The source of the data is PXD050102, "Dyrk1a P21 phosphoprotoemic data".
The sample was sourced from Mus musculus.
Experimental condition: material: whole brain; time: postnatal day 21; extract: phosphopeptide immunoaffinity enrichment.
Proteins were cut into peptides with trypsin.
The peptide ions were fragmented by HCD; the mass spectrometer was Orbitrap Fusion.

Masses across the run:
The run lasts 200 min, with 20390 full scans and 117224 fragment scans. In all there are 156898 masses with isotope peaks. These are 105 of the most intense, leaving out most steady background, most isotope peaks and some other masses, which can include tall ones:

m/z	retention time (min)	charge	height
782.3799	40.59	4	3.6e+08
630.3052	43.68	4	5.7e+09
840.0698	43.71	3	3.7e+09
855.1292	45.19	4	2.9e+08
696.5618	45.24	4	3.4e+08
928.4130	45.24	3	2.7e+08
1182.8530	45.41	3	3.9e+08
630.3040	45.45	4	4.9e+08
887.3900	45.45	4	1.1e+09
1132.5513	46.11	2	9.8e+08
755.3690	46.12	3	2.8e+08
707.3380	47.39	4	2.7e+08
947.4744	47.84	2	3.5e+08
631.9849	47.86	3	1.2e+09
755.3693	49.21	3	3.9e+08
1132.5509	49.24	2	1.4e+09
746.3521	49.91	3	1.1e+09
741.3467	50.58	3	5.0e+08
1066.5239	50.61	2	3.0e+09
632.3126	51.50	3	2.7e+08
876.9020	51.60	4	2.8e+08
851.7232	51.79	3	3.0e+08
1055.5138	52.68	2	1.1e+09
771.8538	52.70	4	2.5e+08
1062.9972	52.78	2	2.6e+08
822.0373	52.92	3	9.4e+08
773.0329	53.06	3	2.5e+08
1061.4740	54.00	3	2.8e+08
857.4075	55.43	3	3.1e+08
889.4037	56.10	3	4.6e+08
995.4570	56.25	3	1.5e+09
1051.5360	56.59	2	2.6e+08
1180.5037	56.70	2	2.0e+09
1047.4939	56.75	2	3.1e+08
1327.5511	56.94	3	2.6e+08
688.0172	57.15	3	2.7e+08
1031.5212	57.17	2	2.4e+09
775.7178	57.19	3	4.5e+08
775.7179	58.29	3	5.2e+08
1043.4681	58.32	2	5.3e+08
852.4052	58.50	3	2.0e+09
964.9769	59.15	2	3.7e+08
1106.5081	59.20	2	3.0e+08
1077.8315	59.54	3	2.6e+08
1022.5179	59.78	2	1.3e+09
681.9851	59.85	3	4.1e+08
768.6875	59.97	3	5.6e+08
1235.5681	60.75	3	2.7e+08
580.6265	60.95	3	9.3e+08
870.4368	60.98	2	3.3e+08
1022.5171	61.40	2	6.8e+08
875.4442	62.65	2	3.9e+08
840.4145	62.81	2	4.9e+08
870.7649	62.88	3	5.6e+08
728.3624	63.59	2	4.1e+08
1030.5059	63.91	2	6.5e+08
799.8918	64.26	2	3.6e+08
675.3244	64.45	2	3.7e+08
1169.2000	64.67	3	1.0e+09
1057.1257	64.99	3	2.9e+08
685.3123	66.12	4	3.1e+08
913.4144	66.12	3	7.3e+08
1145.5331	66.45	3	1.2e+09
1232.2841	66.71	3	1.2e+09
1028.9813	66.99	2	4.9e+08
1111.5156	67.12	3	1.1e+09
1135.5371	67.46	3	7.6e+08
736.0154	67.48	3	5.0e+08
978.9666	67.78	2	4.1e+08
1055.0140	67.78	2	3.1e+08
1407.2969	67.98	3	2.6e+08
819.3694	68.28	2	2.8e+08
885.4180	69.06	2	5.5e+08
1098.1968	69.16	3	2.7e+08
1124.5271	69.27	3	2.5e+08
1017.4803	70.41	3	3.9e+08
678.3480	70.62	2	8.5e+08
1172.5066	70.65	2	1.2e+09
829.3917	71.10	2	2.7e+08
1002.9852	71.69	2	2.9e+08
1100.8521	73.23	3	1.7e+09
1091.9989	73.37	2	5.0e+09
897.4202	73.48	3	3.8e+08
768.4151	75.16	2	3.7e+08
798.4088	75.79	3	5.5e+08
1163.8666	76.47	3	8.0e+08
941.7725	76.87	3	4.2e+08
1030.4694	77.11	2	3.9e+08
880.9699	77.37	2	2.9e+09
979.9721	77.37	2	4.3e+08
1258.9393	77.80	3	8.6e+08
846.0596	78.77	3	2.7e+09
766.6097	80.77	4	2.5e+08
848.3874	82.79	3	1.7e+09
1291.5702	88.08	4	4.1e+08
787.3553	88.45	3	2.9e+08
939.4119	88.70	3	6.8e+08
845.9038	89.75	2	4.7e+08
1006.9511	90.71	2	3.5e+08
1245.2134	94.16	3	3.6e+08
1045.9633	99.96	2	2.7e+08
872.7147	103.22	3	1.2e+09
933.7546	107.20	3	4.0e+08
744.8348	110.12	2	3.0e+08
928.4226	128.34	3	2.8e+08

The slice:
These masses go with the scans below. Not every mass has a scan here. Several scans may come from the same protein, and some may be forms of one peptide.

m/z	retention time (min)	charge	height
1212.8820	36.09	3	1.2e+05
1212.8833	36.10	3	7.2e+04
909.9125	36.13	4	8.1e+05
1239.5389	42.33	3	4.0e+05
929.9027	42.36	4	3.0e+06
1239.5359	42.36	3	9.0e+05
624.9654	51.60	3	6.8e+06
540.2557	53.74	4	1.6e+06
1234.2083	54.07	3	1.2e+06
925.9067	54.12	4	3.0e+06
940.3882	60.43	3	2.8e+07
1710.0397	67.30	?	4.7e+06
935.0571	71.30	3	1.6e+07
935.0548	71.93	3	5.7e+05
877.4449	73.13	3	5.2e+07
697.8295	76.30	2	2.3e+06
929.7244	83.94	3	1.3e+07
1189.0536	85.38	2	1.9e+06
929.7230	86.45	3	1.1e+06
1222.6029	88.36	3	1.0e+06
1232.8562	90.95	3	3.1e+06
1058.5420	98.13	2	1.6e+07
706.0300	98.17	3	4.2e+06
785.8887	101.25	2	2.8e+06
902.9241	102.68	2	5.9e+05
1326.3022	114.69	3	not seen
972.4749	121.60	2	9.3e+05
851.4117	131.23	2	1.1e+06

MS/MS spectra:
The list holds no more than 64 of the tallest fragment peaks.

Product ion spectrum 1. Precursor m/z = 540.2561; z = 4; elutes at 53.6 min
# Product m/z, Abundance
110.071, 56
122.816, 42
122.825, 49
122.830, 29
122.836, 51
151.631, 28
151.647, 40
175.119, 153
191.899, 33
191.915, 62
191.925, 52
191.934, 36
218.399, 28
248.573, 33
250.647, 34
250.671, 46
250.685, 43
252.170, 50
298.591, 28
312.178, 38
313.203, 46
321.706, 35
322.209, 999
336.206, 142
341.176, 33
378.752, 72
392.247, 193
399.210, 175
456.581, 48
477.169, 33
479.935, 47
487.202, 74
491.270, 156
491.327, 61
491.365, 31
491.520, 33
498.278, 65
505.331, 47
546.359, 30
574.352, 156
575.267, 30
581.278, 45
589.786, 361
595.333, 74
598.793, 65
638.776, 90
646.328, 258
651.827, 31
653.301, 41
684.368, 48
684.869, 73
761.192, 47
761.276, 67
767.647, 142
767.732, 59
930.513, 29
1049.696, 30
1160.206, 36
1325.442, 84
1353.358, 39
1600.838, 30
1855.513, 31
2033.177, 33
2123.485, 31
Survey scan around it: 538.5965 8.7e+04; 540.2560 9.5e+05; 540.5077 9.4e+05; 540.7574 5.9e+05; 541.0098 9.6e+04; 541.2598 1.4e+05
Explained peaks:
| m/z | ion |
|---|---|
| 175.119 | y1 |
| 312.178 | y2 |
| 399.210 | y3 |
| 498.278 | y4 |
| 595.333 | y5 |
| 638.776 | y11++ |
| 392.247 | b1 |
| 505.331 | b2 |
| 589.786 | y11-H3PO4++ |
| 646.328 | y12-H3PO4++ |
| 574.352 | b3-H3PO4 |
| 110.071 | Imm-H |
Top hit: [TMTpro]-SLS[Phospho]PLGGRDES[Phospho]PVSHR, probability 99%
Source protein: Cyclin-dependent kinase 13 (Cdk13, Q69ZA1)

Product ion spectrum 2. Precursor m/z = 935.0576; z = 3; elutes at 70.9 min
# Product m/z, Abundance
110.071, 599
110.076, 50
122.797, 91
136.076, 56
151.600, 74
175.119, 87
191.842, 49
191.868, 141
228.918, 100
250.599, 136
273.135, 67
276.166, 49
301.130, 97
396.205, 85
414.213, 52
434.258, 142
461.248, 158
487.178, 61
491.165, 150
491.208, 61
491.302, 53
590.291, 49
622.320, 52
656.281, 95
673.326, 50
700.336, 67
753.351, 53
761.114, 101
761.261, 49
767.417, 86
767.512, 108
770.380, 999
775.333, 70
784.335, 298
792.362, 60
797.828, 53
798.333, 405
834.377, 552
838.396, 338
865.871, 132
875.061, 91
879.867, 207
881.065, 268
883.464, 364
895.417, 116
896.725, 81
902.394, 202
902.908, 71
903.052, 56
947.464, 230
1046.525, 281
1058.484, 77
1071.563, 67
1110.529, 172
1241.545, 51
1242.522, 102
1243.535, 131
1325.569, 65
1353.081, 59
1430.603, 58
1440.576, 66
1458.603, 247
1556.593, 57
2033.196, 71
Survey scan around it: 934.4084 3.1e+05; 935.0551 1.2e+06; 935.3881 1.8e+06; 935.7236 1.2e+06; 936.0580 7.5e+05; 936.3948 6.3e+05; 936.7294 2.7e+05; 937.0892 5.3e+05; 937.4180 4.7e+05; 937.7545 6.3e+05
Explained peaks:
| m/z | ion |
|---|---|
| 175.119 | y1 |
| 276.166 | y2 |
| 461.248 | y4 |
| 590.291 | y5 |
| 834.377 | y7 |
| 947.464 | y8 |
| 1110.529 | y9 |
| 434.258 | b1 |
| 622.320 | b3 |
| 838.396 | b5 |
| 895.417 | b6 |
| 1058.484 | b7 |
| 1556.593 | b11 |
| 673.326 | y6-CH4SO |
| 770.380 | y7-CH4SO |
| 883.464 | y8-CH4SO |
| 1046.525 | y9-CH4SO |
| 1242.522 | b9-H3PO4 |
| 1458.603 | b11-H3PO4 |
| 798.333 | b12-H3PO4++ |
| 879.867 | b13-H3PO4++ |
| 902.394 | prec-H3PO4+++ |
| 273.135 | internal HY-CO |
| 301.130 | internal HY |
| 414.213 | internal HYL |
| 110.071 | Imm-H |
| 136.076 | Imm-Y |
| 1243.535 | b9-H3PO4 iso1 |
Top hit: [TMTpro]-EMGTDGYS[Phospho]DSEHYLPM[Oxidation]EGQTR, probability 55%; [TMTpro]-EMGTDGYSDS[Phospho]EHYLPM[Oxidation]EGQTR, probability 40%
The site of the modification is ambiguous.
Source protein: Voltage-dependent P/Q-type calcium channel subunit alpha-1A (Cacna1a, P97445)

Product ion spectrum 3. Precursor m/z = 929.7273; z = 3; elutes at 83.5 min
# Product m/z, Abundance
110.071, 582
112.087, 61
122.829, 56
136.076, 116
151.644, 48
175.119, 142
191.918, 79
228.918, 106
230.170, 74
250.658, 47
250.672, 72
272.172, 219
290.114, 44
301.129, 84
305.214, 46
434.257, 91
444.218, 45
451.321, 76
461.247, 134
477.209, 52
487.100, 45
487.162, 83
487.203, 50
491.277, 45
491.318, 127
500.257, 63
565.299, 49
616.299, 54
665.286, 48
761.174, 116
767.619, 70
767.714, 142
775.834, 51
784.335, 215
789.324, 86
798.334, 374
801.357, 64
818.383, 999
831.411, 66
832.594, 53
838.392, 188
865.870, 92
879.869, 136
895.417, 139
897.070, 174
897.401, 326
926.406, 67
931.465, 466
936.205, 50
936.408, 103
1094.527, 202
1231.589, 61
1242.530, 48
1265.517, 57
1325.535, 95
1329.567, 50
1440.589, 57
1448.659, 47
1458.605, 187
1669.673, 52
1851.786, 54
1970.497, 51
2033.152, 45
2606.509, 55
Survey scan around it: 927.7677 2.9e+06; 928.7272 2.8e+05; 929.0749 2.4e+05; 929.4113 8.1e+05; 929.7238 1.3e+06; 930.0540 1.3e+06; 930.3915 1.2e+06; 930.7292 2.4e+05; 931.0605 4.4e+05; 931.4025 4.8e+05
Explained peaks:
| m/z | ion |
|---|---|
| 175.119 | y1 |
| 461.247 | y4 |
| 818.383 | y7 |
| 931.465 | y8 |
| 1094.527 | y9 |
| 1231.589 | y10 |
| 616.299 | y10++ |
| 434.257 | b1 |
| 565.299 | b2 |
| 838.392 | b5 |
| 895.417 | b6 |
| 444.218 | y4-NH3 |
| 801.357 | y7-NH3 |
| 1851.786 | y16-H3PO4 |
| 926.406 | y16-H3PO4++ |
| 1242.530 | b9-H3PO4 |
| 1329.567 | b10-H3PO4 |
| 1458.605 | b11-H3PO4 |
| 798.334 | b12-H3PO4++ |
| 879.869 | b13-H3PO4++ |
| 936.408 | b14-H3PO4++ |
| 897.070 | prec-H3PO4+++ |
| 301.129 | internal HY |
| 110.071 | Imm-H |
| 112.087 | Imm-R-NH3 |
| 136.076 | Imm-Y |
| 305.214 | whole tag |
| 897.401 | prec-H3PO4+++ iso1 |
Top hit: [TMTpro]-EMGTDGYS[Phospho]DSEHYLPMEGQTR, probability 70%; [TMTpro]-EMGTDGYSDS[Phospho]EHYLPMEGQTR, probability 25%
The site of the modification is ambiguous.
Source protein: Voltage-dependent P/Q-type calcium channel subunit alpha-1A (Cacna1a, P97445)

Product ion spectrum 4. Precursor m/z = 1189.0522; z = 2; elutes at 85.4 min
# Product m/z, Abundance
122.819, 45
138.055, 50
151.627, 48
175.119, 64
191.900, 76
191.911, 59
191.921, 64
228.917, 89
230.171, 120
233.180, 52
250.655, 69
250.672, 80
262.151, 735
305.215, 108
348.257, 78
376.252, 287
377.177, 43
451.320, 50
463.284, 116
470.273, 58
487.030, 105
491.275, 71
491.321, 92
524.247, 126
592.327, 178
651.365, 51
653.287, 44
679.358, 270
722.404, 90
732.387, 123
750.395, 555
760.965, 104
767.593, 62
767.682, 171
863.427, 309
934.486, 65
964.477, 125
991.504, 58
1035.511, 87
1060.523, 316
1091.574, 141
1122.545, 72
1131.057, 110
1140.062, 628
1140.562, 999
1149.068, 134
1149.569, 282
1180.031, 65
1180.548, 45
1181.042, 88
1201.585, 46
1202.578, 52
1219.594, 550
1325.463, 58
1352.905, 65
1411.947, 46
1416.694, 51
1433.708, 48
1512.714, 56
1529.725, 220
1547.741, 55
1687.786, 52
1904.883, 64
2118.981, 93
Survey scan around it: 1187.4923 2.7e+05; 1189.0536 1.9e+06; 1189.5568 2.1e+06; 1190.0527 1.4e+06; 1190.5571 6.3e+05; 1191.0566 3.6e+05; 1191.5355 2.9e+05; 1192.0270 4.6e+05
Explained peaks:
| m/z | ion |
|---|---|
| 175.119 | y1 |
| 262.151 | y2 |
| 377.177 | y3 |
| 524.247 | y4 |
| 653.287 | y5 |
| 863.427 | y7 |
| 964.477 | y8 |
| 1035.511 | y9 |
| 1122.545 | y10 |
| 1219.594 | y11 |
| 376.252 | b1 |
| 463.284 | b2 |
| 592.327 | b3 |
| 679.358 | b4 |
| 750.395 | b5 |
| 934.486 | b7 |
| 991.504 | b8 |
| 1201.585 | y11-H2O |
| 1202.578 | y11-NH3 |
| 1529.725 | y15-H3PO4 |
| 1687.786 | y17-H3PO4 |
| 732.387 | b5-H2O |
| 1060.523 | b9-H3PO4 |
| 1416.694 | b13-H3PO4 |
| 348.257 | a1 |
| 651.365 | a4 |
| 722.404 | a5 |
| 1140.062 | prec-H3PO4++ |
| 305.215 | whole tag |
| 1140.562 | prec-H3PO4++ iso1 |
Top hit: [TMTpro]-ASESAPSGS[Phospho]PSATPLEFDSR, probability 99%
Source protein: a variant or close relative of Eukaryotic translation initiation factor 4 gamma 3 (Eif4g3, Q80XI3)

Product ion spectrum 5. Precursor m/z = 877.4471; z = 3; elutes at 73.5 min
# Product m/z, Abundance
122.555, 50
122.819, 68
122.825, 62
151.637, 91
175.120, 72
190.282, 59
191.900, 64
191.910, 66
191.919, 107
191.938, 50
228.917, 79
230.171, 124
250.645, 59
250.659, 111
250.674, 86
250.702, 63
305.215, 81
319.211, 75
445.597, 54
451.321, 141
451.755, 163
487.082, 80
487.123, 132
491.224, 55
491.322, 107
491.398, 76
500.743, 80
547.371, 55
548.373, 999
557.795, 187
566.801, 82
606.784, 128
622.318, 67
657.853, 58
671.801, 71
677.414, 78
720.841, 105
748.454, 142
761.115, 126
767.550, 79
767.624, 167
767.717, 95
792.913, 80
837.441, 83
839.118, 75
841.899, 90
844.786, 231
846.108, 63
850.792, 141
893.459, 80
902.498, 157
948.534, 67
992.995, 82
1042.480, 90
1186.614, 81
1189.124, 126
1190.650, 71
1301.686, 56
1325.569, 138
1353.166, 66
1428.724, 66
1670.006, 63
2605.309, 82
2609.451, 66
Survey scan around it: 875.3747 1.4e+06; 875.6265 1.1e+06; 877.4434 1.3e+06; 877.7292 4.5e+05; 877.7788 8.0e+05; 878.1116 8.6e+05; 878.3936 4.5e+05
Explained peaks:
| m/z | ion |
|---|---|
| 451.321 | y1 |
| 548.373 | y2 |
| 677.414 | y3 |
| 748.454 | y4 |
| 948.534 | y6 |
| 1190.650 | y8 |
| 500.743 | b5++ |
| 606.784 | b7++ |
| 720.841 | b9++ |
| 841.899 | b11++ |
| 902.498 | b5-H3PO4 |
| 451.755 | b5-H3PO4++ |
| 557.795 | b7-H3PO4++ |
| 622.318 | b8-H3PO4++ |
| 792.913 | b11-H3PO4++ |
| 992.995 | b15-H3PO4++ |
| 844.786 | prec-H3PO4+++ |
| 305.215 | whole tag |
Top hit: [TMTpro]-EQTRT[Phospho]PDEVLEAEAEPK[TMTpro], probability 90%; [TMTpro]-EQT[Phospho]RTPDEVLEAEAEPK[TMTpro], probability 10%
The site of the modification is ambiguous.
Source protein: Eukaryotic translation initiation factor 4 gamma 3 (Eif4g3, Q80XI3)

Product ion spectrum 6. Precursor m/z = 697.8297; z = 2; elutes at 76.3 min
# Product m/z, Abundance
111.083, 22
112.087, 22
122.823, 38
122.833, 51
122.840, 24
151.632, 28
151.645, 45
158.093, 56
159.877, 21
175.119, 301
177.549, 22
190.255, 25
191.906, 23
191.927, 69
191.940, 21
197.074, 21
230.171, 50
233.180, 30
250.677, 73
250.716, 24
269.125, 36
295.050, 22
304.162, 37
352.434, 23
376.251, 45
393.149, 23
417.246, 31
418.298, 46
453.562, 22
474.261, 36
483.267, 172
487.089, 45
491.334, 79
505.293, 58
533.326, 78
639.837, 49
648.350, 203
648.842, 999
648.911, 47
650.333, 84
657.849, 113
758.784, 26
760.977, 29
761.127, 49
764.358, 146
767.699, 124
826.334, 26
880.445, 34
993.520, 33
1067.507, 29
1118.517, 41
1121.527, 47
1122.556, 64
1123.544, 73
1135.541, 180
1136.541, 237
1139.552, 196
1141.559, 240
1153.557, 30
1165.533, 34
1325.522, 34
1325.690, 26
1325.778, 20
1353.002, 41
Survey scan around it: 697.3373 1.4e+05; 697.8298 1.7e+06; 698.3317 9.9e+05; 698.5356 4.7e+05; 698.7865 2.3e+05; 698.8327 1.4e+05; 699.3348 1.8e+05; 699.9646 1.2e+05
Explained peaks:
| m/z | ion |
|---|---|
| 175.119 | y1 |
| 304.162 | y2 |
| 417.246 | y3 |
| 418.298 | b1 |
| 533.326 | b2 |
| 648.350 | b3 |
| 158.093 | y1-NH3 |
| 764.358 | y6-H3PO4 |
| 880.445 | b5-H3PO4 |
| 993.520 | b6-H3PO4 |
| 1122.556 | b7-H3PO4 |
| 648.842 | prec-H3PO4++ |
| 112.087 | Imm-R-NH3 |
Top hit: [TMTpro]-LDDYS[Phospho]LER, probability 65%; other, probability 35%
Source protein: Voltage-dependent P/Q-type calcium channel subunit alpha-1A (Cacna1a, P97445), if the peptide is right

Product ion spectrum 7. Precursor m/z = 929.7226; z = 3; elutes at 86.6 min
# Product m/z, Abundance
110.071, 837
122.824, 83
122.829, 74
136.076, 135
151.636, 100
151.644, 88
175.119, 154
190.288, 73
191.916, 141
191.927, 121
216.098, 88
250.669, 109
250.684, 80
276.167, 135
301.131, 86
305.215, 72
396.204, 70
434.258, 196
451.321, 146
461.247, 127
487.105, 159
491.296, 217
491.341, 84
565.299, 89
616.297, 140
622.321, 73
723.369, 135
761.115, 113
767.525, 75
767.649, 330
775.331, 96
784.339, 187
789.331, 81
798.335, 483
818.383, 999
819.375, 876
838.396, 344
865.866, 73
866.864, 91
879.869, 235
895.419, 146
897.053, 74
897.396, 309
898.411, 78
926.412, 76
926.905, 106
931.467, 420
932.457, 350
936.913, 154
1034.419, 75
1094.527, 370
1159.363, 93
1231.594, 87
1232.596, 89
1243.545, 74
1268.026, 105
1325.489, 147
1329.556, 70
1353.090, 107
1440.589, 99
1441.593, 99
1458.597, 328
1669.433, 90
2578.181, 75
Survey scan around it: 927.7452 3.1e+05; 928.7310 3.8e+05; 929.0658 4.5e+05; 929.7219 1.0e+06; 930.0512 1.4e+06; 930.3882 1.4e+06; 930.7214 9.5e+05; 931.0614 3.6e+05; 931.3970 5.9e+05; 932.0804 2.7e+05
Explained peaks:
| m/z | ion |
|---|---|
| 175.119 | y1 |
| 276.167 | y2 |
| 461.247 | y4 |
| 818.383 | y7 |
| 931.467 | y8 |
| 1094.527 | y9 |
| 1231.594 | y10 |
| 616.297 | y10++ |
| 434.258 | b1 |
| 565.299 | b2 |
| 622.321 | b3 |
| 723.369 | b4 |
| 838.396 | b5 |
| 895.419 | b6 |
| 926.412 | y16-H3PO4++ |
| 1329.556 | b10-H3PO4 |
| 1458.597 | b11-H3PO4 |
| 798.335 | b12-H3PO4++ |
| 879.869 | b13-H3PO4++ |
| 301.131 | internal HY |
| 110.071 | Imm-H |
| 136.076 | Imm-Y |
| 305.215 | whole tag |
| 1232.596 | y10 iso1 |
Top hit: [TMTpro]-EMGTDGYS[Phospho]DSEHYLPMEGQTR, probability 60%; [TMTpro]-EMGTDGYSDS[Phospho]EHYLPMEGQTR, probability 40%
The site of the modification is ambiguous.
Source protein: Voltage-dependent P/Q-type calcium channel subunit alpha-1A (Cacna1a, P97445)

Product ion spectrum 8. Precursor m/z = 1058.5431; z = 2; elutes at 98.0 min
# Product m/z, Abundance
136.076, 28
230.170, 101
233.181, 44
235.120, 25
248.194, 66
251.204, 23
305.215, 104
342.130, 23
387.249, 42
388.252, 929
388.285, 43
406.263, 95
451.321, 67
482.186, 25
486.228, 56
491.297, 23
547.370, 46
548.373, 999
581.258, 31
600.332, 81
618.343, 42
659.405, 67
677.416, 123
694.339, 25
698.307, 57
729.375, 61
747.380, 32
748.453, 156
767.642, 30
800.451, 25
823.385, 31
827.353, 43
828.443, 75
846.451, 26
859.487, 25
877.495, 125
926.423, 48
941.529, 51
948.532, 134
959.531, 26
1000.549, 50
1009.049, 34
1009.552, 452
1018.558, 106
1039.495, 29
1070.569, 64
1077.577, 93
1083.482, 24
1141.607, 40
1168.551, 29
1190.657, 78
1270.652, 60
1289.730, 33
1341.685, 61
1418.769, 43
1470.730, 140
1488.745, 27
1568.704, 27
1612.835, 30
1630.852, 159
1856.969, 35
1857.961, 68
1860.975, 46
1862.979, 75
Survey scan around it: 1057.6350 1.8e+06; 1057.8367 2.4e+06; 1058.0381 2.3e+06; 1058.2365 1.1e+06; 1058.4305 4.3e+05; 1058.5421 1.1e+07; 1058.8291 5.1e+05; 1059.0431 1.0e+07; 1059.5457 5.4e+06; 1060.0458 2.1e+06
Compared with scan 5, the neutral mass is about 514.25 Da lighter. Recurring here: scan 5's y1, y2, y3, y4, y6 and y8.
Explained peaks:
| m/z | ion |
|---|---|
| 451.321 | y1 |
| 548.373 | y2 |
| 677.416 | y3 |
| 748.453 | y4 |
| 877.495 | y5 |
| 948.532 | y6 |
| 1077.577 | y7 |
| 1190.657 | y8 |
| 1289.730 | y9 |
| 1418.769 | y10 |
| 1630.852 | y12 |
| 486.228 | b1 |
| 698.307 | b3 |
| 827.353 | b4 |
| 926.423 | b5 |
| 1039.495 | b6 |
| 1168.551 | b7 |
| 1568.704 | b11 |
| 659.405 | y3-H2O |
| 859.487 | y5-H2O |
| 1612.835 | y12-H2O |
| 600.332 | b3-H3PO4 |
| 729.375 | b4-H3PO4 |
| 828.443 | b5-H3PO4 |
| 941.529 | b6-H3PO4 |
| 1070.569 | b7-H3PO4 |
| 1141.607 | b8-H3PO4 |
| 1270.652 | b9-H3PO4 |
| 1341.685 | b10-H3PO4 |
| 1470.730 | b11-H3PO4 |
| 1009.552 | prec-H3PO4++ |
| 342.130 | internal PDE |
| 305.215 | whole tag |
Top hit: [TMTpro]-T[Phospho]PDEVLEAEAEPK[TMTpro], probability 99%
Source protein: Eukaryotic translation initiation factor 4 gamma 3 (Eif4g3, Q80XI3)

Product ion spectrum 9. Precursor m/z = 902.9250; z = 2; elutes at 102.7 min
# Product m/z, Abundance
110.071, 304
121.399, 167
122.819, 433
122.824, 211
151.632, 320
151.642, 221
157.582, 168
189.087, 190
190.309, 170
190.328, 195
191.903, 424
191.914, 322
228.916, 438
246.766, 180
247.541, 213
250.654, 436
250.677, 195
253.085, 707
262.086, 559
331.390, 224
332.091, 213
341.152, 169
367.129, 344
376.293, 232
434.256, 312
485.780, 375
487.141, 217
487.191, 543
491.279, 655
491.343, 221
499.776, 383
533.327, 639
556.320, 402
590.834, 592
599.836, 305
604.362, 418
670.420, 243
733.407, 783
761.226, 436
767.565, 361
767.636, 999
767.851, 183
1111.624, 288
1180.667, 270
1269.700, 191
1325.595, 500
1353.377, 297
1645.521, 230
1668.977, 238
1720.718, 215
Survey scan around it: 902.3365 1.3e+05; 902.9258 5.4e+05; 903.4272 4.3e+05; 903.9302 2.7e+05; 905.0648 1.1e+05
Explained peaks:
| m/z | ion |
|---|---|
| 253.085 | y2 |
| 367.129 | y3 |
| 434.256 | b1 |
| 533.327 | b2 |
| 604.362 | b3 |
| 733.407 | b4 |
| 189.087 | y2-CH4SO |
| 1111.624 | b8-H3PO4 |
| 1269.700 | b10-H3PO4 |
Top hit: [TMTpro]-EVAEVS[Phospho]PLSAANM[Oxidation]S, probability 99%
Source protein: Voltage-dependent P/Q-type calcium channel subunit alpha-1A (Cacna1a, P97445)

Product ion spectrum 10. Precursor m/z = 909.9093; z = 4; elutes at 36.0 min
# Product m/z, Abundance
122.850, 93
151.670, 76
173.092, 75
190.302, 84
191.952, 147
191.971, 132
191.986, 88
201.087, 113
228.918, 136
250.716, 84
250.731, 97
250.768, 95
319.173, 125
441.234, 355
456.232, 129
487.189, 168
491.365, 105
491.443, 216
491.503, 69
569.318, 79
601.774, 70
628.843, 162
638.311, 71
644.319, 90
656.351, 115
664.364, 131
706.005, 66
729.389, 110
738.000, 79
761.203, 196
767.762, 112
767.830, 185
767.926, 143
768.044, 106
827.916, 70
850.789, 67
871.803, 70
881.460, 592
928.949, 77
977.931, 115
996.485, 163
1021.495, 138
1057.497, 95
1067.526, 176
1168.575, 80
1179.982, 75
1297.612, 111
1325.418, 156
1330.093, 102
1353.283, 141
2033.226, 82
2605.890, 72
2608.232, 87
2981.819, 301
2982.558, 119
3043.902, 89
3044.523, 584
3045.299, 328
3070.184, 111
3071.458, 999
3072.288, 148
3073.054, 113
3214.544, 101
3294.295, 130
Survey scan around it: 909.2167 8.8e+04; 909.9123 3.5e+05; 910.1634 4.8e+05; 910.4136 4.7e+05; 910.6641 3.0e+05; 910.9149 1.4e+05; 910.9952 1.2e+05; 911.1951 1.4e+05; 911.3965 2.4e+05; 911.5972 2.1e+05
Explained peaks:
| m/z | ion |
|---|---|
| 319.173 | y3 |
| 456.232 | y4 |
| 569.318 | y5 |
| 656.351 | y6 |
| 881.460 | y8 |
| 441.234 | y8++ |
| 996.485 | y9 |
| 1067.526 | y10 |
| 1168.575 | y11 |
| 1297.612 | y12 |
| 628.843 | b5++ |
| 664.364 | b6++ |
| 977.931 | b11++ |
| 827.916 | b9-H3PO4++ |
| 928.949 | b11-H3PO4++ |
| 1021.495 | b13-H3PO4++ |
Top hit: [TMTpro]-EM[Oxidation]QDK[TMTpro]AES[Phospho]ESDGQAEETADPQSLHSGR, probability 90%; [TMTpro]-EM[Oxidation]QDK[TMTpro]AESES[Phospho]DGQAEETADPQSLHSGR, probability 5%
The site of the modification is ambiguous.
Source protein: Eukaryotic translation initiation factor 4 gamma 3 (Eif4g3, Q80XI3)

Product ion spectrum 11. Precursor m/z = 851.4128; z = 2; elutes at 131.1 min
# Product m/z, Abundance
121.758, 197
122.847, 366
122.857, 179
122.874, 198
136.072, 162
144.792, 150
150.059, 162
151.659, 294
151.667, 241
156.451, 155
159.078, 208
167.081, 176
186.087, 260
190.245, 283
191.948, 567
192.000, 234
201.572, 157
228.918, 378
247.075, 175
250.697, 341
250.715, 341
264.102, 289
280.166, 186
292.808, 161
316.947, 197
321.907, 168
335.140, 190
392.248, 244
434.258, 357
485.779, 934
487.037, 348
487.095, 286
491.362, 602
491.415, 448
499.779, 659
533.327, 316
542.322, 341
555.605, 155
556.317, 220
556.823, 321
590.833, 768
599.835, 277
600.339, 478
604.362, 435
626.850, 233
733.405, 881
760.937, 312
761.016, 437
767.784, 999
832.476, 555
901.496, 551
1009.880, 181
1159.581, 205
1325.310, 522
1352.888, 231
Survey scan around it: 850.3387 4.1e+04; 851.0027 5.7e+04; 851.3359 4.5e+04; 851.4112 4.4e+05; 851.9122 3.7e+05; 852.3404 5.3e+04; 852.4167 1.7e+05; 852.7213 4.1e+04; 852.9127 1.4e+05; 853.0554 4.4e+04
Relative to scan 9, the neutral mass is about 103.02 Da lighter. The peaks in common include scan 9's b1, b2, b3 and b4. Moved by the same mass: scan 9's y2 to 150.059 (y1 here), y3 to 264.102 (y2 here).
Explained peaks:
| m/z | ion |
|---|---|
| 150.059 | y1 |
| 264.102 | y2 |
| 335.140 | y3 |
| 434.258 | b1 |
| 533.327 | b2 |
| 604.362 | b3 |
| 733.405 | b4 |
| 832.476 | b5 |
| 247.075 | y2-NH3 |
| 901.496 | b6-H3PO4 |
Top hit: [TMTpro]-EVAEVS[Phospho]PLSAANM, probability 99%
Source protein: Voltage-dependent P/Q-type calcium channel subunit alpha-1A (Cacna1a, P97445)

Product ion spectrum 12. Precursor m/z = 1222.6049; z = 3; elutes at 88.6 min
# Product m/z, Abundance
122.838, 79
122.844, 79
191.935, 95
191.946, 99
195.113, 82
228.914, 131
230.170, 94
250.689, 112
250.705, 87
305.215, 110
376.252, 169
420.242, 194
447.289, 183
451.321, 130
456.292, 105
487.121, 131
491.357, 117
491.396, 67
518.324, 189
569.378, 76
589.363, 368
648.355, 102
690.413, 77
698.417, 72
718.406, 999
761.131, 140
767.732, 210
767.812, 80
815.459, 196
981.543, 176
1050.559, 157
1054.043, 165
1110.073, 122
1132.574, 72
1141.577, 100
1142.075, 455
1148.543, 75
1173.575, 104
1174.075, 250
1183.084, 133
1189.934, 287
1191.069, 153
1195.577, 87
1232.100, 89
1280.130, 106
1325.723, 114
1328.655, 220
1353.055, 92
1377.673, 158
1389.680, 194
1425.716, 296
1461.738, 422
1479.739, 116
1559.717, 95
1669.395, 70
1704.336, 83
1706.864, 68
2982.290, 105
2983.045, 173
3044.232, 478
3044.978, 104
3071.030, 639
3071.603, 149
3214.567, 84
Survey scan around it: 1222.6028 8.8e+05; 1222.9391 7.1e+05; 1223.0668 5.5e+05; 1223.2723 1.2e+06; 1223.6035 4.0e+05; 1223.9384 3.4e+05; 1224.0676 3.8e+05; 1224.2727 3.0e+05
Explained peaks:
| m/z | ion |
|---|---|
| 456.292 | y4 |
| 569.378 | y5 |
| 698.417 | y6 |
| 981.543 | y9 |
| 1148.543 | y10 |
| 1559.717 | y14 |
| 376.252 | b1 |
| 447.289 | b2 |
| 518.324 | b3 |
| 589.363 | b4 |
| 718.406 | b5 |
| 815.459 | b6 |
| 1054.043 | b18++ |
| 1050.559 | y10-H3PO4 |
| 1461.738 | y14-H3PO4 |
| 1183.084 | y22-H3PO4++ |
| 1280.130 | y24-H3PO4++ |
| 1328.655 | y25-H3PO4++ |
| 1425.716 | y27-H3PO4++ |
| 690.413 | a5 |
| 1189.934 | prec-H3PO4+++ |
| 195.113 | internal PP |
| 305.215 | whole tag |
Top hit: [TMTpro]-AAAAEPPPPPPPPPREDDPAQDS[Phospho]GPEELPLAR, probability 90%
Source protein: Retinoblastoma-associated protein (Rb1, P13405)

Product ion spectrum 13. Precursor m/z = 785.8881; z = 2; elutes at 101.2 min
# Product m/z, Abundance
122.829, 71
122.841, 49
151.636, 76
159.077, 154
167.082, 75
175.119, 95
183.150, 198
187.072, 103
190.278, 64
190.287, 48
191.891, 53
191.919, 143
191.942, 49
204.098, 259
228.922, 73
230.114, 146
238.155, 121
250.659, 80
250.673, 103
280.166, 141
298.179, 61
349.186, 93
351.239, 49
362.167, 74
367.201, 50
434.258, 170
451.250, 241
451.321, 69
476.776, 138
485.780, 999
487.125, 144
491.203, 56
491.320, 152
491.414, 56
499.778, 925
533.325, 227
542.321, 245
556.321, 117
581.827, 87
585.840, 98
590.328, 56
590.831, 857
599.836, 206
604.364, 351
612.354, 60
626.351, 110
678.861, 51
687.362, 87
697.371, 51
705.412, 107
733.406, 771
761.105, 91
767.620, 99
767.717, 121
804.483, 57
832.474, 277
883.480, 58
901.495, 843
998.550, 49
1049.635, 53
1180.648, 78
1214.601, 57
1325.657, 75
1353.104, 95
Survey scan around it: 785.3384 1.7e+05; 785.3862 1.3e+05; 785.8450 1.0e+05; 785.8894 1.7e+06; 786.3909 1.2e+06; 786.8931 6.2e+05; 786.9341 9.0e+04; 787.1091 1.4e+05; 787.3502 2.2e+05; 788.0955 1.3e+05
Relative to scan 11, this peptide measures about 131.05 Da lighter. Recurring here: scan 11's b1, b2, b3, b4 and b5. Shifted by that mass: that scan's y3 to 204.098 (y2 here).
Explained peaks:
| m/z | ion |
|---|---|
| 204.098 | y2 |
| 362.167 | y4 |
| 434.258 | b1 |
| 533.325 | b2 |
| 604.364 | b3 |
| 733.406 | b4 |
| 832.474 | b5 |
| 187.072 | y2-NH3 |
| 901.495 | b6-H3PO4 |
| 998.550 | b7-H3PO4 |
| 705.412 | a4 |
| 804.483 | a5 |
| 230.114 | internal SAA |
Top hit: [TMTpro]-EVAEVS[Phospho]PLSAAN, probability 99%
Source protein: Voltage-dependent P/Q-type calcium channel subunit alpha-1A (Cacna1a, P97445)

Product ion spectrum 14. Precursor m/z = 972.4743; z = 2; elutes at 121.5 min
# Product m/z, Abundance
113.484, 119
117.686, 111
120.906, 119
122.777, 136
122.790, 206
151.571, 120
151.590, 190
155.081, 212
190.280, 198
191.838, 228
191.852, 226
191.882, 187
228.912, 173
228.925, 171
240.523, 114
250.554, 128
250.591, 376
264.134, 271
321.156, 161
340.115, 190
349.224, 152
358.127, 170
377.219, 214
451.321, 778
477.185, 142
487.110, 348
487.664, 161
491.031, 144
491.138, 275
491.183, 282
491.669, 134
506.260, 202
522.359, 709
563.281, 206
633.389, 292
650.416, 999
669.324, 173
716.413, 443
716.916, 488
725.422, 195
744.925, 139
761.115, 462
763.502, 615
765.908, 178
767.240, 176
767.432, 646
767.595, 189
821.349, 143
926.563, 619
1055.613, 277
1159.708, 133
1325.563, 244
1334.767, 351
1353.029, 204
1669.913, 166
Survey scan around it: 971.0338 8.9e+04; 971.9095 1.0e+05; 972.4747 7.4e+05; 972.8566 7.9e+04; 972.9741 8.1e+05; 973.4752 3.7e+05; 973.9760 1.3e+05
Explained peaks:
| m/z | ion |
|---|---|
| 451.321 | y1 |
| 522.359 | y2 |
| 650.416 | y3 |
| 763.502 | y4 |
| 926.563 | y5 |
| 1055.613 | y6 |
| 358.127 | b3 |
| 633.389 | y3-NH3 |
| 1334.767 | y9-H3PO4 |
| 716.413 | y10-H3PO4++ |
| 744.925 | y11-H3PO4++ |
| 340.115 | b3-H2O |
| 716.916 | y10-H3PO4++ iso1 |
Top hit: [Acetyl]-GEEGPPS[Phospho]LEYIQAK[TMTpro], probability 99%
Source protein: Phosphatidylinositol-3,5-bisphosphate 3-phosphatase MTMR4 (Mtmr4, Q91XS1)

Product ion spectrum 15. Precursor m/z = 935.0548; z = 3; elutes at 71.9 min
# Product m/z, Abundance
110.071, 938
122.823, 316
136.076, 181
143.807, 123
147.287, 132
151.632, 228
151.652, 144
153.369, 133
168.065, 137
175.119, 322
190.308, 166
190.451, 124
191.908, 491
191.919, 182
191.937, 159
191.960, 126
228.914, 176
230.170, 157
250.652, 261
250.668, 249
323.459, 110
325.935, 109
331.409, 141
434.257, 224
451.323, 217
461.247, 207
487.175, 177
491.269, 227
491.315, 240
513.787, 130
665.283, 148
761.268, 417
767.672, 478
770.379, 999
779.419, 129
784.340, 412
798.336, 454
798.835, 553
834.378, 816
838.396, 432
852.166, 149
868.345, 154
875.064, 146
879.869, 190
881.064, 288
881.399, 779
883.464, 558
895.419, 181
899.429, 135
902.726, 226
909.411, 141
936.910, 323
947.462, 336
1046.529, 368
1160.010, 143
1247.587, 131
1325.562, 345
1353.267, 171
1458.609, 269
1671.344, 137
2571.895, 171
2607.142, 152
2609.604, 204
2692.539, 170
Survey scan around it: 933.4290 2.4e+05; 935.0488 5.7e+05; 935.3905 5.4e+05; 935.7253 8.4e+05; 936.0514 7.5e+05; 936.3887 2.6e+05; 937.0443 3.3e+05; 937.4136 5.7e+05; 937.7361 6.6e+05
Explained peaks:
| m/z | ion |
|---|---|
| 175.119 | y1 |
| 461.247 | y4 |
| 834.378 | y7 |
| 947.462 | y8 |
| 1247.587 | y10 |
| 434.257 | b1 |
| 838.396 | b5 |
| 895.419 | b6 |
| 770.379 | y7-CH4SO |
| 883.464 | y8-CH4SO |
| 1046.529 | y9-CH4SO |
| 1458.609 | b11-H3PO4 |
| 798.336 | b12-H3PO4++ |
| 879.869 | b13-H3PO4++ |
| 110.071 | Imm-H |
| 136.076 | Imm-Y |
| 798.835 | b12-H3PO4++ iso1 |
Top hit: [TMTpro]-EMGTDGYSDS[Phospho]EHYLPM[Oxidation]EGQTR, probability 50%; [TMTpro]-EMGTDGYS[Phospho]DSEHYLPM[Oxidation]EGQTR, probability 35%
The site of the modification is ambiguous.
Source protein: Voltage-dependent P/Q-type calcium channel subunit alpha-1A (Cacna1a, P97445)

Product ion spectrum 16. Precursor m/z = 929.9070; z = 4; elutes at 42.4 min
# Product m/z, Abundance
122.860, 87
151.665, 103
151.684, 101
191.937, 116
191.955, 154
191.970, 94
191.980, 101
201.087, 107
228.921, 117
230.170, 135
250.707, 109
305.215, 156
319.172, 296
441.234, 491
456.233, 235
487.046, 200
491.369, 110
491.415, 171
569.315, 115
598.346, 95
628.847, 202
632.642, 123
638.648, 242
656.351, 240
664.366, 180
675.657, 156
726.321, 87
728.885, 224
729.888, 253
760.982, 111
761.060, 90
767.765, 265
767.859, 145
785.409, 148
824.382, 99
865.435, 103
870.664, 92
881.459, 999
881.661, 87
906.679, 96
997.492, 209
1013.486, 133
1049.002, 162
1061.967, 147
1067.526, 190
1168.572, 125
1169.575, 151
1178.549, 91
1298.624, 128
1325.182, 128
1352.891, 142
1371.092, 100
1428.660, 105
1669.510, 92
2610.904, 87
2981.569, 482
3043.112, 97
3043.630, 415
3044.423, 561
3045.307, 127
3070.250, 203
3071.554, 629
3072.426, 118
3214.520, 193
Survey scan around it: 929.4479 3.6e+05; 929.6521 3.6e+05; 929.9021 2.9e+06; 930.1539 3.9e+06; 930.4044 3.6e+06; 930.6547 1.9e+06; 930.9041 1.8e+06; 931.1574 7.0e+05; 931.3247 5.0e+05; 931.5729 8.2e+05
Compared with scan 10, this peptide measures about 79.99 Da heavier. Recurring here: that scan's y3, y4, y5, y6, y8, y8++, y10 and y11.
Explained peaks:
| m/z | ion |
|---|---|
| 319.172 | y3 |
| 456.233 | y4 |
| 569.315 | y5 |
| 656.351 | y6 |
| 881.459 | y8 |
| 441.234 | y8++ |
| 1067.526 | y10 |
| 1168.572 | y11 |
| 824.382 | b4 |
| 628.847 | b5++ |
| 664.366 | b6++ |
| 728.885 | b7++ |
| 305.215 | whole tag |
| 1169.575 | y11 iso1 |
Top hit: [TMTpro]-EM[Oxidation]QDK[TMTpro]AES[Phospho]ES[Phospho]DGQAEETADPQSLHSGR, probability 85%; other, probability 15%
Source protein: Eukaryotic translation initiation factor 4 gamma 3 (Eif4g3, Q80XI3)

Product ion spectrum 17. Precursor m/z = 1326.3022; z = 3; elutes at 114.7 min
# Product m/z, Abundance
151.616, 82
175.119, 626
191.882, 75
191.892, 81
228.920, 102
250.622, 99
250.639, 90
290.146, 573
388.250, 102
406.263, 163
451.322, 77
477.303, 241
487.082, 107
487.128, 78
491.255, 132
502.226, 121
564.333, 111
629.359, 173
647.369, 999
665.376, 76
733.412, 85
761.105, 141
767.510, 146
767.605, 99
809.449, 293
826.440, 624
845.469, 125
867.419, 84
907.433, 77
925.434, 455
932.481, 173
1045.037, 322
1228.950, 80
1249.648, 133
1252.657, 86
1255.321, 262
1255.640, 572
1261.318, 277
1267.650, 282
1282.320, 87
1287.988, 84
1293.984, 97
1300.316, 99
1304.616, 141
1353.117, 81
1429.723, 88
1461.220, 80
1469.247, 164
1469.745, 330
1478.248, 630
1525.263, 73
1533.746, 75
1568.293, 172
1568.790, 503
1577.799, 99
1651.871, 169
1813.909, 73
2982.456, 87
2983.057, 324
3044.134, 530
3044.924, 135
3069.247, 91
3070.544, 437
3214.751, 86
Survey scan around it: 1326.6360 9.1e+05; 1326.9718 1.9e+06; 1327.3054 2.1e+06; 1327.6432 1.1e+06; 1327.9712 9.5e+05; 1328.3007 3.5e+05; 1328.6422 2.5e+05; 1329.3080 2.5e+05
Explained peaks:
| m/z | ion |
|---|---|
| 175.119 | y1 |
| 290.146 | y2 |
| 502.226 | y4 |
| 733.412 | y13++ |
| 1651.871 | y15 |
| 826.440 | y15++ |
| 406.263 | b1 |
| 477.303 | b2 |
| 564.333 | b3 |
| 665.376 | b4 |
| 647.369 | b4-H2O |
| 845.469 | b6-H3PO4 |
| 925.434 | b6-H2O |
Top hit: [TMTpro]-TASTPT[Phospho]PPQTGGS[Phospho]LEPQPNGESPQVAVIIRPDDR, probability 25%; [TMTpro]-TAST[Phospho]PTPPQTGGS[Phospho]LEPQPNGESPQVAVIIRPDDR, probability 25%; [TMTpro]-TASTPT[Phospho]PPQT[Phospho]GGSLEPQPNGESPQVAVIIRPDDR, probability 15%; [TMTpro]-TAST[Phospho]PTPPQT[Phospho]GGSLEPQPNGESPQVAVIIRPDDR, probability 15%; other, probability 20%
The site of the modification is ambiguous.
Source protein: Eukaryotic translation initiation factor 4 gamma 1 (Eif4g1, Q6NZJ6), if the peptide is right

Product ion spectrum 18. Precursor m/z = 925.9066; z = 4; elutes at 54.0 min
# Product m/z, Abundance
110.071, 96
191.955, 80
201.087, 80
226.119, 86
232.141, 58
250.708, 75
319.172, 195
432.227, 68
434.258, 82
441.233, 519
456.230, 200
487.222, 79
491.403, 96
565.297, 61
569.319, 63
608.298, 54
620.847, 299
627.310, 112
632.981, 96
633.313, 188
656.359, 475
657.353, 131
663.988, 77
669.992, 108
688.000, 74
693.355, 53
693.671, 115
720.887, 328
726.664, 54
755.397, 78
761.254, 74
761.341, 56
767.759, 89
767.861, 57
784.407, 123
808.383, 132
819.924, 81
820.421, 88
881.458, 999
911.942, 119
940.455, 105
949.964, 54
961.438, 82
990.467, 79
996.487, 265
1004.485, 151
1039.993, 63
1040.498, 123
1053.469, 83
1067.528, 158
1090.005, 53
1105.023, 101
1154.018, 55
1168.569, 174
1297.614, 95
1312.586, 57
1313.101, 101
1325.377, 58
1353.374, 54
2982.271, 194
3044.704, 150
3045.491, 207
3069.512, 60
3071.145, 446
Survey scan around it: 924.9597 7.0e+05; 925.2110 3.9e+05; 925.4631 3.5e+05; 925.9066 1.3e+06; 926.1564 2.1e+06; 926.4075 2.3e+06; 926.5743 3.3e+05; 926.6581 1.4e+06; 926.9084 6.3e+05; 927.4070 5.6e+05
Compared with scan 16, the neutral mass is about 16.00 Da lighter. Recurring here: scan 16's y3, y4, y5, y8, y8++, y10 and y11. Moved by the same mass, divided by the ion's charge: that scan's b4 to 808.383, b5++ to 620.847, b7++ to 720.887.
Explained peaks:
| m/z | ion |
|---|---|
| 232.141 | y2 |
| 319.172 | y3 |
| 456.230 | y4 |
| 569.319 | y5 |
| 784.407 | y7 |
| 881.458 | y8 |
| 441.233 | y8++ |
| 996.487 | y9 |
| 1067.528 | y10 |
| 1168.569 | y11 |
| 1297.614 | y12 |
| 434.258 | b1 |
| 565.297 | b2 |
| 693.355 | b3 |
| 808.383 | b4 |
| 620.847 | b5++ |
| 720.887 | b7++ |
| 432.227 | y8-H2O++ |
| 755.397 | b8-H3PO4++ |
| 819.924 | b9-H3PO4++ |
| 1053.469 | b13-H3PO4++ |
| 201.087 | internal AE |
| 226.119 | internal PQ |
| 110.071 | Imm-H |
| 820.421 | b9-H3PO4++ iso1 |
Top hit: [TMTpro]-EMQDK[TMTpro]AES[Phospho]ES[Phospho]DGQAEETADPQSLHSGR, probability 99%
Source protein: Eukaryotic translation initiation factor 4 gamma 3 (Eif4g3, Q80XI3)

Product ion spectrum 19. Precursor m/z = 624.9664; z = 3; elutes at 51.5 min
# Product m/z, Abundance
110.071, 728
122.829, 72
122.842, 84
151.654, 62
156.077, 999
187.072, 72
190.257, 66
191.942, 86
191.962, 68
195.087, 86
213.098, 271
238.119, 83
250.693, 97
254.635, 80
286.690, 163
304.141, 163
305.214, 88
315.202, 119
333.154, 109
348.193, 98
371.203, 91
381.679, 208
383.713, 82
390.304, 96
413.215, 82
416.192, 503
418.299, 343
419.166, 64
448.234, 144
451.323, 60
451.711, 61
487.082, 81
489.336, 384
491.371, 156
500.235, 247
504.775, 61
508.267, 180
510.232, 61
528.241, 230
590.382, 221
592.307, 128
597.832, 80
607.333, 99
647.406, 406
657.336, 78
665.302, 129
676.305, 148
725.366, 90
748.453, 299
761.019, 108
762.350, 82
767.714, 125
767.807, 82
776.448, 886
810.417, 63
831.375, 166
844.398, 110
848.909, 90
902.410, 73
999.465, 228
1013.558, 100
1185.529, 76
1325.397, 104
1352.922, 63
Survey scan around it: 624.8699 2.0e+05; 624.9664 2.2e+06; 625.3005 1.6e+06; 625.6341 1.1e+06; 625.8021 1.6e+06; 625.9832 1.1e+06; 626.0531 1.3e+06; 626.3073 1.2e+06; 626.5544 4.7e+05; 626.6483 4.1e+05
Explained peaks:
| m/z | ion |
|---|---|
| 156.077 | y1 |
| 213.098 | y2 |
| 413.215 | y4 |
| 528.241 | y5 |
| 665.302 | y6 |
| 333.154 | y6++ |
| 762.350 | y7 |
| 381.679 | y7++ |
| 418.299 | b1 |
| 489.336 | b2 |
| 590.382 | b3 |
| 647.406 | b4 |
| 776.448 | b5 |
| 195.087 | y2-H2O |
| 510.232 | y5-H2O |
| 831.375 | y8-H3PO4 |
| 416.192 | y8-H3PO4++ |
| 902.410 | y9-H3PO4 |
| 451.711 | y9-H3PO4++ |
| 999.465 | y10-H3PO4 |
| 500.235 | y10-H3PO4++ |
| 1185.529 | y12-H3PO4 |
| 1013.558 | b8-H3PO4 |
| 725.366 | b12-H3PO4++ |
| 810.417 | b14-H3PO4++ |
| 390.304 | a1 |
| 748.453 | a5 |
| 592.307 | prec-H3PO4+++ |
| 187.072 | internal GE |
| 110.071 | Imm-H |
| 305.214 | whole tag |
Top hit: [TMTpro]-LATGEPAS[Phospho]PHDSLGH, probability 99%
Source protein: Voltage-dependent P/Q-type calcium channel subunit alpha-1A (Cacna1a, P97445)

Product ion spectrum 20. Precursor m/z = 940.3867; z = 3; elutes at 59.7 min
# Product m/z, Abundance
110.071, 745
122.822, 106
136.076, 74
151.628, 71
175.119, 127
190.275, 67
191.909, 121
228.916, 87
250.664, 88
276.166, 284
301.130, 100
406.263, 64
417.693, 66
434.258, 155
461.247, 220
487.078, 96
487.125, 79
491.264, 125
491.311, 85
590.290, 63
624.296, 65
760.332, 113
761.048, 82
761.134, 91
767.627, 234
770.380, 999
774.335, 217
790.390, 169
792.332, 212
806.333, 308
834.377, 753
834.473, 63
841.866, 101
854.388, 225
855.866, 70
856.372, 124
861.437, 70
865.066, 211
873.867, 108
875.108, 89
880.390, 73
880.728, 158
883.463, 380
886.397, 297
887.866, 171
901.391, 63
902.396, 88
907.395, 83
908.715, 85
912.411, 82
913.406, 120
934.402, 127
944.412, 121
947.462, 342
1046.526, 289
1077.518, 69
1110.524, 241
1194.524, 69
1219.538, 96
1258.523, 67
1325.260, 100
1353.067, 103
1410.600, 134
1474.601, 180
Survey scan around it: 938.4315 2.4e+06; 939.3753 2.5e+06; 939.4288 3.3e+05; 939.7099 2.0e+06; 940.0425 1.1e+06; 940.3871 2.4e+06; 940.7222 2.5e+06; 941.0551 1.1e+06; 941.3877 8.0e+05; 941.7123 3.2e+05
Explained peaks:
| m/z | ion |
|---|---|
| 175.119 | y1 |
| 276.166 | y2 |
| 461.247 | y4 |
| 590.290 | y5 |
| 834.377 | y7 |
| 417.693 | y7++ |
| 947.462 | y8 |
| 1110.524 | y9 |
| 624.296 | y10++ |
| 434.258 | b1 |
| 854.388 | b5 |
| 770.380 | y7-CH4SO |
| 883.463 | y8-CH4SO |
| 1046.526 | y9-CH4SO |
| 790.390 | b5-CH4SO |
| 1258.523 | b9-H3PO4 |
| 1474.601 | b11-H3PO4 |
| 806.333 | b12-H3PO4++ |
| 887.866 | b13-H3PO4++ |
| 944.412 | b14-H3PO4++ |
| 406.263 | a1 |
| 301.130 | internal HY |
| 110.071 | Imm-H |
| 136.076 | Imm-Y |
Top hit: [TMTpro]-EM[Oxidation]GTDGYS[Phospho]DSEHYLPM[Oxidation]EGQTR, probability 65%; [TMTpro]-EM[Oxidation]GTDGYSDS[Phospho]EHYLPM[Oxidation]EGQTR, probability 35%
The site of the modification is ambiguous.
Source protein: Voltage-dependent P/Q-type calcium channel subunit alpha-1A (Cacna1a, P97445)

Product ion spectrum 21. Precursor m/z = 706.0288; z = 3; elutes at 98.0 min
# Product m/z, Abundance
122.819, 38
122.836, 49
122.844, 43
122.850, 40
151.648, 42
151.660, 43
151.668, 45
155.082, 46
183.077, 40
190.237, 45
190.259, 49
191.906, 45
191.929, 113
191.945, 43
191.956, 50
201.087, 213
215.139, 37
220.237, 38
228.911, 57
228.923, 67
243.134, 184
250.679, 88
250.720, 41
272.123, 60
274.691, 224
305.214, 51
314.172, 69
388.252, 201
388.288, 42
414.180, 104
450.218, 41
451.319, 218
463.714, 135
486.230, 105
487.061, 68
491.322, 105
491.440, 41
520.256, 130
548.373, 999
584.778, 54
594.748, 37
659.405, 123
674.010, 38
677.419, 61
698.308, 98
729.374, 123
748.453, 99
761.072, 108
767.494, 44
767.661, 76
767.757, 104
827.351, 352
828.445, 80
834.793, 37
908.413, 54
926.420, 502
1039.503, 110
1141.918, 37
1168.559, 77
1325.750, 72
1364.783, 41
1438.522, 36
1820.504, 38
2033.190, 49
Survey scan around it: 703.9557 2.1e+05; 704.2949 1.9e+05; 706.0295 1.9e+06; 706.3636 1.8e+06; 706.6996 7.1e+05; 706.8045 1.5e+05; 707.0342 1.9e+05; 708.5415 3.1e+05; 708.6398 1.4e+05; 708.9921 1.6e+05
Same neutral mass as scan 8, in a different charge state and at about the same time. Recurring here: that scan's b3, b4, b5, b6, y1, y2, y3 and y4.
Explained peaks:
| m/z | ion |
|---|---|
| 451.319 | y1 |
| 548.373 | y2 |
| 274.691 | y2++ |
| 677.419 | y3 |
| 748.453 | y4 |
| 486.230 | b1 |
| 698.308 | b3 |
| 827.351 | b4 |
| 926.420 | b5 |
| 1039.503 | b6 |
| 659.405 | y3-H2O |
| 729.374 | b4-H3PO4 |
| 828.445 | b5-H3PO4 |
| 908.413 | b5-H2O |
| 183.077 | internal EA-H2O |
| 201.087 | internal EA |
| 215.139 | internal LE-CO |
| 243.134 | internal LE |
| 272.123 | internal AEA |
| 314.172 | internal LEA |
| 305.214 | whole tag |
Top hit: [TMTpro]-T[Phospho]PDEVLEAEAEPK[TMTpro], probability 99%
Source protein: Eukaryotic translation initiation factor 4 gamma 3 (Eif4g3, Q80XI3)

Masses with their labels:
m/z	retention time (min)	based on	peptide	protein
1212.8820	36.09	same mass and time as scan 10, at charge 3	[TMTpro]-EM[Oxidation]QDK[TMTpro]AES[Phospho]ESDGQAEETADPQSLHSGR (site uncertain)	Eif4g3
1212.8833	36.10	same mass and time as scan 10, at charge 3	[TMTpro]-EM[Oxidation]QDK[TMTpro]AES[Phospho]ESDGQAEETADPQSLHSGR (site uncertain)	Eif4g3
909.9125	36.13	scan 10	[TMTpro]-EM[Oxidation]QDK[TMTpro]AES[Phospho]ESDGQAEETADPQSLHSGR (site uncertain)	Eif4g3
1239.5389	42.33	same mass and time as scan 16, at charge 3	[TMTpro]-EM[Oxidation]QDK[TMTpro]AES[Phospho]ES[Phospho]DGQAEETADPQSLHSGR	Eif4g3
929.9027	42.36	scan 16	[TMTpro]-EM[Oxidation]QDK[TMTpro]AES[Phospho]ES[Phospho]DGQAEETADPQSLHSGR	Eif4g3
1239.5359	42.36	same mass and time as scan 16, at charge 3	[TMTpro]-EM[Oxidation]QDK[TMTpro]AES[Phospho]ES[Phospho]DGQAEETADPQSLHSGR	Eif4g3
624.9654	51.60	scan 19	[TMTpro]-LATGEPAS[Phospho]PHDSLGH	Cacna1a
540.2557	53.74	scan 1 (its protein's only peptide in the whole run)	[TMTpro]-SLS[Phospho]PLGGRDES[Phospho]PVSHR	Cdk13 (rests on one peptide)
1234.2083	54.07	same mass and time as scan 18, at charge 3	[TMTpro]-EMQDK[TMTpro]AES[Phospho]ES[Phospho]DGQAEETADPQSLHSGR	Eif4g3
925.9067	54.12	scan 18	[TMTpro]-EMQDK[TMTpro]AES[Phospho]ES[Phospho]DGQAEETADPQSLHSGR	Eif4g3
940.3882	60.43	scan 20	[TMTpro]-EM[Oxidation]GTDGYS[Phospho]DSEHYLPM[Oxidation]EGQTR (site uncertain)	Cacna1a
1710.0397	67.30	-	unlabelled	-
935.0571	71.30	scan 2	[TMTpro]-EMGTDGYS[Phospho]DSEHYLPM[Oxidation]EGQTR (site uncertain)	Cacna1a
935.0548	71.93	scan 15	[TMTpro]-EMGTDGYSDS[Phospho]EHYLPM[Oxidation]EGQTR (site uncertain)	Cacna1a
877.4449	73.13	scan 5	[TMTpro]-EQTRT[Phospho]PDEVLEAEAEPK[TMTpro] (site uncertain)	Eif4g3
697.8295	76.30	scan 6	[TMTpro]-LDDYS[Phospho]LER (uncertain)	Cacna1a, if the peptide is right
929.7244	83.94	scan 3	[TMTpro]-EMGTDGYS[Phospho]DSEHYLPMEGQTR (site uncertain)	Cacna1a
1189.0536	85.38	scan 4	[TMTpro]-ASESAPSGS[Phospho]PSATPLEFDSR	a variant or close relative of Eif4g3
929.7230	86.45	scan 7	[TMTpro]-EMGTDGYS[Phospho]DSEHYLPMEGQTR (site uncertain)	Cacna1a
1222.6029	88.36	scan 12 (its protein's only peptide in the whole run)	[TMTpro]-AAAAEPPPPPPPPPREDDPAQDS[Phospho]GPEELPLAR	Rb1 (rests on one peptide)
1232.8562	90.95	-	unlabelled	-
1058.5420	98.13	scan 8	[TMTpro]-T[Phospho]PDEVLEAEAEPK[TMTpro]	Eif4g3
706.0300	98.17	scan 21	[TMTpro]-T[Phospho]PDEVLEAEAEPK[TMTpro]	Eif4g3
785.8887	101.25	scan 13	[TMTpro]-EVAEVS[Phospho]PLSAAN	Cacna1a
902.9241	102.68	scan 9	[TMTpro]-EVAEVS[Phospho]PLSAANM[Oxidation]S	Cacna1a
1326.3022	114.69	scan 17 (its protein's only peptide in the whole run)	[TMTpro]-TASTPT[Phospho]PPQTGGS[Phospho]LEPQPNGESPQVAVIIRPDDR (only a guess)	Eif4g1, if the peptide is right (rests on one peptide)
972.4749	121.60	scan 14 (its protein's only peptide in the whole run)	[Acetyl]-GEEGPPS[Phospho]LEYIQAK[TMTpro]	Mtmr4 (rests on one peptide)
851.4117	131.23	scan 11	[TMTpro]-EVAEVS[Phospho]PLSAANM	Cacna1a

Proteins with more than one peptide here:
- Scans 2, 3, 7, 9, 11, 13, 15, 19 and 20: 5 peptides of Voltage-dependent P/Q-type calcium channel subunit alpha-1A (Cacna1a, P97445). These scans cover residues 747-760, 1031-1045 and 2021-2041 of its 2368 residues. Scan 6 may belong here too.
- Scans 4, 5, 8, 10, 16, 18 and 21: 4 peptides of Eukaryotic translation initiation factor 4 gamma 3 (Eif4g3, Q80XI3) or of its close relatives.